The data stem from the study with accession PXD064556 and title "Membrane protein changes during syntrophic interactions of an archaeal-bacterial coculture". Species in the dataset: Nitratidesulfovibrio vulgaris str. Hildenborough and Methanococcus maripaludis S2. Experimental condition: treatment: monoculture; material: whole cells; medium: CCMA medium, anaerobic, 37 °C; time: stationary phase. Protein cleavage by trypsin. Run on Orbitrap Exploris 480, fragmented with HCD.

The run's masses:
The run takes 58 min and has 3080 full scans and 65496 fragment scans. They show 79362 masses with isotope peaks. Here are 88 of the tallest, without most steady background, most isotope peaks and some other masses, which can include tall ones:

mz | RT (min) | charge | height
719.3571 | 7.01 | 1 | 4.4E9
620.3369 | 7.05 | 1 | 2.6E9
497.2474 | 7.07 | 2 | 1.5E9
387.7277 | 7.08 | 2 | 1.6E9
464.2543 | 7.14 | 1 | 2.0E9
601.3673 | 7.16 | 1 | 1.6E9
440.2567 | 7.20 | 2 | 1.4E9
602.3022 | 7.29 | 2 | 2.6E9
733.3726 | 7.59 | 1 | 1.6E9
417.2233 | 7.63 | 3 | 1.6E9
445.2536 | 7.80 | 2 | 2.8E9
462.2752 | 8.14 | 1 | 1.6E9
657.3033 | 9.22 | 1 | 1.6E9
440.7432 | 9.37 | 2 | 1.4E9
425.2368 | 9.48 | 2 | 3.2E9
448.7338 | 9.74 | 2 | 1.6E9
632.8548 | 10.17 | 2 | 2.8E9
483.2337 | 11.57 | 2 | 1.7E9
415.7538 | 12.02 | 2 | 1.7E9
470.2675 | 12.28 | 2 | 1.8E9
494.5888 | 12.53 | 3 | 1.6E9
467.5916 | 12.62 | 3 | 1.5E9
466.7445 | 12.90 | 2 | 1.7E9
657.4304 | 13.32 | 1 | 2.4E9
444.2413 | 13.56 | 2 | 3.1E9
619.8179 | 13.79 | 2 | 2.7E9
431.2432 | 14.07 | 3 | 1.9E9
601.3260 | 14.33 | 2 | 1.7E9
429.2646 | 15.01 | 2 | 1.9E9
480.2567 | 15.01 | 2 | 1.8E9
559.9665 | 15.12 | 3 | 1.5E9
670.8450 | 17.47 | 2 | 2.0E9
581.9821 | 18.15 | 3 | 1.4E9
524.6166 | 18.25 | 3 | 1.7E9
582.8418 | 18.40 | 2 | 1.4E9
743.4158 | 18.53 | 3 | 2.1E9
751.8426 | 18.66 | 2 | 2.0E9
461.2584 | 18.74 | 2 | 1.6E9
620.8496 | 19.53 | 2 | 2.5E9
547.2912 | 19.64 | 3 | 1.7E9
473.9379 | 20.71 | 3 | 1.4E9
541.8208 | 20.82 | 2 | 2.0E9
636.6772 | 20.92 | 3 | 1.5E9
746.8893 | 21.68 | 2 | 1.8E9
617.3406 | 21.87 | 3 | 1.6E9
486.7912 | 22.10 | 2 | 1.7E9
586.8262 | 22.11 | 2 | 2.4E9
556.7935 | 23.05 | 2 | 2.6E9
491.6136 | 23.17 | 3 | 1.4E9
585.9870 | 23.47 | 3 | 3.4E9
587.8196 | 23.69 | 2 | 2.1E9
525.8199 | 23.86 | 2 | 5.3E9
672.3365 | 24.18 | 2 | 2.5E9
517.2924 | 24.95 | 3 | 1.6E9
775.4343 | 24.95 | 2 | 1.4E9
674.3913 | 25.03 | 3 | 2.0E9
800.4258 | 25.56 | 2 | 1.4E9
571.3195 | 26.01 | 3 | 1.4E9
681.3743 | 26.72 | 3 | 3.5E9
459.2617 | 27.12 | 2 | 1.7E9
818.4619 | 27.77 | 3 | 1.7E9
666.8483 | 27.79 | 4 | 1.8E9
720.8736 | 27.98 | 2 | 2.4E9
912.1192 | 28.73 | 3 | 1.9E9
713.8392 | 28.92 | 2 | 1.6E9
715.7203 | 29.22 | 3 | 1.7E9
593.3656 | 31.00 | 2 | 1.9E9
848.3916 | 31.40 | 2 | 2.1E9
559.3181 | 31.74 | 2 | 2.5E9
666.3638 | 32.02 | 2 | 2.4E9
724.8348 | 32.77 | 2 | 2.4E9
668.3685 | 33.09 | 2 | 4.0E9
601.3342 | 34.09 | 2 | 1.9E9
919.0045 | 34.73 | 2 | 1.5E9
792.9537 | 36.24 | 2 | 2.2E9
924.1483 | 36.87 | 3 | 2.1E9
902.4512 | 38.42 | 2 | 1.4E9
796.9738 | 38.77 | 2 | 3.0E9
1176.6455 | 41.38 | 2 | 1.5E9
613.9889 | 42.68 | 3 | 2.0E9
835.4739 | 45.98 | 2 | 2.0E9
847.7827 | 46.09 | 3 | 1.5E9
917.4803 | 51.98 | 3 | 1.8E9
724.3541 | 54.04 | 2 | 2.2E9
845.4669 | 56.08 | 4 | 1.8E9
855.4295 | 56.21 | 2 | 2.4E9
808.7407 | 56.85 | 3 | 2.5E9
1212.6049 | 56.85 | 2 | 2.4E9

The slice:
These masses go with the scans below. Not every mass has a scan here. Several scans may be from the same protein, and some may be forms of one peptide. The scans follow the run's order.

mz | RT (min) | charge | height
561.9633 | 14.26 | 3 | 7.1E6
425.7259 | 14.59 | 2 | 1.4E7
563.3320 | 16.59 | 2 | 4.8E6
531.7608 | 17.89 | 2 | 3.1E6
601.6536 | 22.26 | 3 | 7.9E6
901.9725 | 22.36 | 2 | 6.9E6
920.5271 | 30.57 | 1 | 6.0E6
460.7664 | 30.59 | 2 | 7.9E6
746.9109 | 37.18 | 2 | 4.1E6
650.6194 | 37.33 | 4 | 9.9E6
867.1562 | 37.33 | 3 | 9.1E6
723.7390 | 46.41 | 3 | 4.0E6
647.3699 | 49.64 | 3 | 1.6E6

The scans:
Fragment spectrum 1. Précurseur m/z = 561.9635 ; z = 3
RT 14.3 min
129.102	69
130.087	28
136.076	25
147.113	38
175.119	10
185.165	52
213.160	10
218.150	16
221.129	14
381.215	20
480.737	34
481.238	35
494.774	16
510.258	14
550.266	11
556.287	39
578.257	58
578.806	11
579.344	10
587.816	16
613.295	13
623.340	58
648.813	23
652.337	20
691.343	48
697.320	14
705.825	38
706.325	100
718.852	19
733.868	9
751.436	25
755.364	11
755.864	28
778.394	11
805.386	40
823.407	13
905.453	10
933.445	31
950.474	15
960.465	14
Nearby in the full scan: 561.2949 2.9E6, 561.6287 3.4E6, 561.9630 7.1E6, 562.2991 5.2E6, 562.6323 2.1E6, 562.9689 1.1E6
Possible identities: {"YREEINQKLEYAK": "99%"}
Ions assigned: [(129.102, "y1-H2O"), (623.340, "y5"), (578.257, "b4"), (691.343, "b5"), (805.386, "b6"), (556.287, "precursor-NH3+++"), (147.113, "y1"), (933.445, "b7"), (130.087, "y1-NH3"), (136.076, "immonium Y"), (751.436, "y6"), (381.215, "y3"), (652.337, "b10++"), (587.816, "b9++"), (218.150, "y2"), (510.258, "y4"), (578.806, "b9-H2O++"), (550.266, "a4"), (905.453, "a7"), (733.868, "b11++")]

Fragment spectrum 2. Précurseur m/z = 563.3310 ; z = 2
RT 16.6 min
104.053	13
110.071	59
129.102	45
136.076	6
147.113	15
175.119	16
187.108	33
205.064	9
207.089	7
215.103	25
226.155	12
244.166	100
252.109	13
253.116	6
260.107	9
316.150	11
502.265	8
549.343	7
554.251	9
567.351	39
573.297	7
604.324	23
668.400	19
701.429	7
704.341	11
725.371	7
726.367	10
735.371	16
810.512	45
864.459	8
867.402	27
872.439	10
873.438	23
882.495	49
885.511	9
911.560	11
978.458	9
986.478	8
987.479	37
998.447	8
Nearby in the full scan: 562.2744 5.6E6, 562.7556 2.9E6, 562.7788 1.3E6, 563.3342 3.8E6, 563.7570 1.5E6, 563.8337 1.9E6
Possible identities: {"DVTPILKDPK": "90%"}
Ions assigned: [(244.166, "y2"), (882.495, "b8"), (129.102, "y1-H2O"), (810.512, "y7"), (567.351, "internal PILKD"), (187.108, "a2"), (215.103, "b2"), (147.113, "y1"), (226.155, "y2-H2O"), (911.560, "y8"), (316.150, "b3")]

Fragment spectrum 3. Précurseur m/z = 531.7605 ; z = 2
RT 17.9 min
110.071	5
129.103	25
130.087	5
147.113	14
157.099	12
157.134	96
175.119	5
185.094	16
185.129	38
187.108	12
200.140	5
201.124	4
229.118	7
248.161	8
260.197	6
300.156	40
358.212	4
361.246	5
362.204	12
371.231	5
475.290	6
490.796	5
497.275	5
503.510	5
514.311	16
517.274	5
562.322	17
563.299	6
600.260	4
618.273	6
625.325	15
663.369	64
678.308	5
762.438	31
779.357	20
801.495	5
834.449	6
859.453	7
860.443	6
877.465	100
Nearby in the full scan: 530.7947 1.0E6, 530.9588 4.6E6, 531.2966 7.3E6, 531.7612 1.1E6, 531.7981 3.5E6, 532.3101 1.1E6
Possible identities: unknown
Seems to contain ions of: ALDVTSNTLK, charge 2, m/z 531.30; its peaks: y1 147.113, b2 185.129, y2 260.197, b3 300.156, y3 361.246, y4 475.290, y5 562.322, y6 663.369, y7 762.438, y8 877.465

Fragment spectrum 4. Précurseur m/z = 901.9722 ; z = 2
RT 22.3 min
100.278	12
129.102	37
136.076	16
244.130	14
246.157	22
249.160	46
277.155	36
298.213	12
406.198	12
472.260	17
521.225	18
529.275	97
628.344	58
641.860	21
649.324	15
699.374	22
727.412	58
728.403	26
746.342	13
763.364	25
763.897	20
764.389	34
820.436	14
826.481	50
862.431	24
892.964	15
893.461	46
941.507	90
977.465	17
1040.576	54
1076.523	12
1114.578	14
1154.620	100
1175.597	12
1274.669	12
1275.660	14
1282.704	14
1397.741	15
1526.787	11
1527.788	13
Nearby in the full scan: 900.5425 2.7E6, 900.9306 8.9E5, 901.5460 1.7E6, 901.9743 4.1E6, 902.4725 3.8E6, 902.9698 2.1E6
Possible identities: {"YLEDKNVDVVVGPEAR": "99%"}
Ions assigned: [(1154.620, "y11"), (529.275, "y5"), (941.507, "y9"), (727.412, "y7"), (628.344, "y6"), (1040.576, "y10"), (826.481, "y8"), (249.160, "a2"), (893.461, "precursor-NH3++"), (277.155, "b2"), (763.364, "b6"), (862.431, "b7"), (699.374, "y13++"), (246.157, "y2"), (641.860, "y12++"), (763.897, "y14++"), (521.225, "b4"), (977.465, "b8"), (136.076, "immonium Y"), (1397.741, "y13"), (649.324, "b5"), (892.964, "precursor-H2O++"), (1282.704, "y12"), (244.130, "internal DK"), (820.436, "y15++"), (746.342, "b6-NH3"), (1527.788, "y14 iso1"), (298.213, "internal VVV"), (1274.669, "b11"), (1175.597, "b10"), (406.198, "b3"), (1076.523, "b9"), (1526.787, "y14")]

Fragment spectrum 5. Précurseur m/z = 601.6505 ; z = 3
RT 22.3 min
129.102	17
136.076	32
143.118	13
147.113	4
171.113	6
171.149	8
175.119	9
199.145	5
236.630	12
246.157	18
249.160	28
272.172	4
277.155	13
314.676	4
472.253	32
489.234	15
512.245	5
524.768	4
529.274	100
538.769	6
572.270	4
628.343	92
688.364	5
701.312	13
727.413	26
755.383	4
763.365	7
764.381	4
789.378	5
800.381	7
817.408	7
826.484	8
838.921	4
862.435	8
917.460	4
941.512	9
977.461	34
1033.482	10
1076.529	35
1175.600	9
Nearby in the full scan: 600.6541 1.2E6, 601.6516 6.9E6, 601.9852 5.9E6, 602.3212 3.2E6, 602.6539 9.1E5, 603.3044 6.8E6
Same neutral mass as scan 4, at another charge and at about the same time. Shared peaks include that scan's b9, b10, y2, y5, y6, y7, y8 and y9.
Possible identities: {"YLEDKNVDVVVGPEAR": "99%"}
Ions assigned: [(529.274, "y5"), (628.343, "y6"), (1076.529, "b9"), (977.461, "b8"), (136.076, "immonium Y"), (472.253, "y4"), (249.160, "a2"), (727.413, "y7"), (246.157, "y2"), (489.234, "b8++"), (277.155, "b2"), (236.630, "y4++"), (175.119, "y1"), (1175.600, "b10"), (941.512, "y9"), (171.149, "internal VV-CO"), (826.484, "y8"), (862.435, "b7"), (763.365, "b6"), (538.769, "b9++"), (512.245, "y5-NH3"), (199.145, "internal VV"), (755.383, "y14-NH3++"), (314.676, "y6++")]

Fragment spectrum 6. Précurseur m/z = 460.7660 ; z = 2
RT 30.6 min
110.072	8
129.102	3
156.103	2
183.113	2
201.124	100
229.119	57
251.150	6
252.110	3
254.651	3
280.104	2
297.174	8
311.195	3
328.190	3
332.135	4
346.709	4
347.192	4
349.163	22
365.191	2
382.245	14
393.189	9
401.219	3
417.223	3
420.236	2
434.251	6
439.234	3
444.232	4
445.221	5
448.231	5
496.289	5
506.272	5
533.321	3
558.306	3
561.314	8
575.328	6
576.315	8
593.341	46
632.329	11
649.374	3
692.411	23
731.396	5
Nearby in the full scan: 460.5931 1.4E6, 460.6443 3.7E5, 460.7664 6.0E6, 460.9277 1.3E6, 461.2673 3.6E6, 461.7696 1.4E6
Possible identities: {"DIVPNHLL": "98%"}
Ions assigned: [(201.124, "a2"), (229.119, "b2"), (593.341, "y5"), (692.411, "y6"), (349.163, "internal PNH"), (382.245, "y3"), (110.072, "immonium H"), (297.174, "y5++"), (576.315, "y5-NH3"), (251.150, "internal HL"), (448.231, "internal VPNH"), (496.289, "y4"), (346.709, "y6++"), (328.190, "b3"), (252.110, "internal NH"), (365.191, "internal NHL")]
Further peaks fit a co-eluting peptide: YKFPIVGDIAEK, charge 3, m/z 460.59; its peaks: y3 347.192, b3 439.234, y6 632.329, b5 649.374, y7 731.396

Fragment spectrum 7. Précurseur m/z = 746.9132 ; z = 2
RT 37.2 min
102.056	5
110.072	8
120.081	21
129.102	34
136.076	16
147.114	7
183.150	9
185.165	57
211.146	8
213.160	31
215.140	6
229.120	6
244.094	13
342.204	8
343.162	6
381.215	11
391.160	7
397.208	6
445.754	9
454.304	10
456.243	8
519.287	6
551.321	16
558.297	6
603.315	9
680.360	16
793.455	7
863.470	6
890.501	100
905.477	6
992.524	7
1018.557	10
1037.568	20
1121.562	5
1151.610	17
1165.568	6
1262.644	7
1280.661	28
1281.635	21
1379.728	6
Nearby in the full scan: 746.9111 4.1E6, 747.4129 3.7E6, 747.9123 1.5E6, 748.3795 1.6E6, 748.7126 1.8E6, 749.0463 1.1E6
Possible identities: {"IVENFPIEGISFK": "99%"}
Ions assigned: [(890.501, "y8"), (185.165, "a2"), (129.102, "y1-H2O"), (213.160, "b2"), (1280.661, "y11"), (120.081, "immonium F"), (1037.568, "y9"), (1151.610, "y10"), (551.321, "y5"), (680.360, "y6"), (244.094, "internal EN"), (381.215, "y3"), (445.754, "y8++"), (183.150, "internal PI-CO"), (603.315, "b5"), (456.243, "b4"), (211.146, "internal PI"), (342.204, "b3"), (147.114, "y1"), (793.455, "y7"), (391.160, "internal ENF"), (1262.644, "y11-H2O"), (343.162, "internal VEN"), (397.208, "internal PIEG"), (229.120, "internal VE"), (1379.728, "y12"), (519.287, "y9++"), (102.056, "immonium E")]

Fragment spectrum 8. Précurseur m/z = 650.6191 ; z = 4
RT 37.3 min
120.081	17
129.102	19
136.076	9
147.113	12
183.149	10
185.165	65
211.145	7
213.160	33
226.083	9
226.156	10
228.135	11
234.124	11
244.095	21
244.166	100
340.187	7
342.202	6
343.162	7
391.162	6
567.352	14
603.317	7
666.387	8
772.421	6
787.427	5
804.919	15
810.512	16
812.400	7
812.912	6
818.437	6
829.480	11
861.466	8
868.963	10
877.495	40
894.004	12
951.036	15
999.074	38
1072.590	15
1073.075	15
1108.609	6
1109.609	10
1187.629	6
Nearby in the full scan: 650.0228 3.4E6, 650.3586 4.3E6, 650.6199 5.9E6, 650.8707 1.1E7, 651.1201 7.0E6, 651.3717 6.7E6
Compared with scan 7, the neutral mass is about 1106.64 Da heavier. Recurring here: that scan's b2, b3, b5 and y1. Moved by the same mass, divided by the ion's charge: that scan's y8++ to 999.074 (y18++ here).
Possible identities: {"IVENFPIEGISFKDVTPILKDPK": "90%"}
Ions assigned: [(244.166, "y2"), (185.165, "a2"), (999.074, "y18++"), (213.160, "b2"), (244.095, "internal EN"), (129.102, "y1-H2O"), (120.081, "immonium F"), (810.512, "y7"), (567.352, "internal PILKD"), (147.113, "y1"), (894.004, "y16++"), (829.480, "y15++"), (183.149, "internal PI-CO"), (226.156, "y2-H2O"), (226.083, "internal EN-H2O"), (666.387, "y18+++"), (603.317, "b5"), (211.145, "internal PI"), (340.187, "internal PIE"), (343.162, "internal VEN"), (391.162, "internal ENF"), (342.202, "b3")]

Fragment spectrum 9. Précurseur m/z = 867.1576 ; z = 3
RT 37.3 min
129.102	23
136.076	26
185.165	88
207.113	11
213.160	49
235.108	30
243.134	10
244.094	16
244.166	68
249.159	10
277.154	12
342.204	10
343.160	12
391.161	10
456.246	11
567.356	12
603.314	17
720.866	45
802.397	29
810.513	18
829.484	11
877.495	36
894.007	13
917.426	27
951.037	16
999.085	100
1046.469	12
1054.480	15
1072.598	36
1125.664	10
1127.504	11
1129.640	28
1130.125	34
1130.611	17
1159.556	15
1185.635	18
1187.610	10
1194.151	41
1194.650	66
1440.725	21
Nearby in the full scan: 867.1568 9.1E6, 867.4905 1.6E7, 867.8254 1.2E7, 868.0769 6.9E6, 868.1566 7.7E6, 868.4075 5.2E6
The same neutral mass as scan 8, at another charge and at about the same time. The peaks in common include that scan's b2, b3, b5, y2, y7, y15++, y16++ and y18++.
Possible identities: {"IVENFPIEGISFKDVTPILKDPK": "90%"}
Ions assigned: [(999.085, "y18++"), (185.165, "a2"), (244.166, "y2"), (1194.650, "y21++ iso1"), (213.160, "b2"), (1194.151, "y21++"), (1072.598, "y19++"), (235.108, "internal SF"), (1129.640, "y20++"), (129.102, "y1-H2O"), (1185.635, "y21-NH3++"), (810.513, "y7"), (603.314, "b5"), (244.094, "internal EN"), (894.007, "y16++"), (343.160, "internal VEN"), (567.356, "internal PILKD"), (829.484, "y15++"), (456.246, "b4"), (207.113, "internal SF-CO"), (243.134, "internal IE"), (391.161, "internal ENF"), (1125.664, "y10"), (342.204, "b3")]

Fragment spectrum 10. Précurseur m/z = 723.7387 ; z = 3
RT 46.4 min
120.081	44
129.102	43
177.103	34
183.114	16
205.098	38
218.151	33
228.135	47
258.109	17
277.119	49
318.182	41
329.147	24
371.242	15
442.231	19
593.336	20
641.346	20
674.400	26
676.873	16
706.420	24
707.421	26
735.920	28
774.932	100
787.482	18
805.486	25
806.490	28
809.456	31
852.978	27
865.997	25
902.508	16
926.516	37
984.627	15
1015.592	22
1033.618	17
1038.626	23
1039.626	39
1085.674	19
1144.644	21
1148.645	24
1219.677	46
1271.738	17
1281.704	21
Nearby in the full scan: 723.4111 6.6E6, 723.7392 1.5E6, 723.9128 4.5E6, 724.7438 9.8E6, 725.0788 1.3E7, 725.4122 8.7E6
Possible identities: {"GFLFGVPVAHELDIGFVPVR": "99%"}
Ions assigned: [(774.932, "y14++"), (120.081, "immonium F"), (318.182, "b3"), (205.098, "b2"), (926.516, "y17++"), (177.103, "a2"), (852.978, "y16++"), (674.400, "y6"), (1015.592, "y9"), (1144.644, "y10"), (1281.704, "y11"), (641.346, "y11++"), (787.482, "y7"), (902.508, "y8"), (676.873, "y12++"), (371.242, "y3")]

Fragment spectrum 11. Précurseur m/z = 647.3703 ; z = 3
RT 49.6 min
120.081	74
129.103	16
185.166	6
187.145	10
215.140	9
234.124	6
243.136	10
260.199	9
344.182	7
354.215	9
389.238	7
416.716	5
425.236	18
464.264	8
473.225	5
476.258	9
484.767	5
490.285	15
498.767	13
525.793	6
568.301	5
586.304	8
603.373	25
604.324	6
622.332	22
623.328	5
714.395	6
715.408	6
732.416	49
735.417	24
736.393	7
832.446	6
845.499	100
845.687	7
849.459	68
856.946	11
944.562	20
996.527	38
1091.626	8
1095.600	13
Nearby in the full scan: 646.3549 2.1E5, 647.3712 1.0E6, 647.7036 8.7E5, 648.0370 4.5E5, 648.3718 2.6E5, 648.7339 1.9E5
Possible identities: {"LGGHVSALNFVIELTELK": "65%", "IGGHVSALNFVIELTELK": "30%"}
Ions assigned under the best match: [(845.499, "y7"), (120.081, "immonium F"), (849.459, "b9"), (732.416, "y6"), (996.527, "b10"), (603.373, "y5"), (735.417, "b8"), (622.332, "b7"), (944.562, "y8"), (425.236, "b9++"), (129.103, "y1-H2O"), (490.285, "y4"), (498.767, "b10++"), (1095.600, "b11"), (187.145, "internal LT-CO"), (243.136, "internal IE"), (215.140, "internal LT"), (260.199, "y2"), (1091.626, "y9"), (464.264, "b5"), (344.182, "internal ELT"), (389.238, "y3"), (604.324, "b7-H2O"), (714.395, "y6-H2O"), (416.716, "b9-NH3++"), (473.225, "internal ELTE")]

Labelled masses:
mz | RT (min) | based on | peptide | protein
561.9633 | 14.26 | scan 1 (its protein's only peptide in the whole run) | YREEINQKLEYAK | protein adenylyltransferase (Q6LZU3) (rests on one peptide)
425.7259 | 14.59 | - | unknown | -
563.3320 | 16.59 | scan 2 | DVTPILKDPK | apt2
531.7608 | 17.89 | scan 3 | unknown | -
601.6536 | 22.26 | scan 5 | YLEDKNVDVVVGPEAR | apt2
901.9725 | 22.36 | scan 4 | YLEDKNVDVVVGPEAR | apt2
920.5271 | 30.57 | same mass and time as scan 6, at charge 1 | DIVPNHLL | lysA
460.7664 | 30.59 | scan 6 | DIVPNHLL | lysA
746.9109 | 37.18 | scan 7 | IVENFPIEGISFK | apt2
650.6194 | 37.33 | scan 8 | IVENFPIEGISFKDVTPILKDPK | apt2
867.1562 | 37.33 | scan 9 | IVENFPIEGISFKDVTPILKDPK | apt2
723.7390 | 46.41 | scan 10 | GFLFGVPVAHELDIGFVPVR | apt2
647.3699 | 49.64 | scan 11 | LGGHVSALNFVIELTELK (I or L uncertain) | apt2

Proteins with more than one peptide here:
- Scans 2, 4, 5, 7, 8, 9, 10 and 11: 6 peptides of Adenine phosphoribosyltransferase (apt2, Q6LZG8). These scans cover residues 9-31, 43-78 and 137-154 of its 172 residues.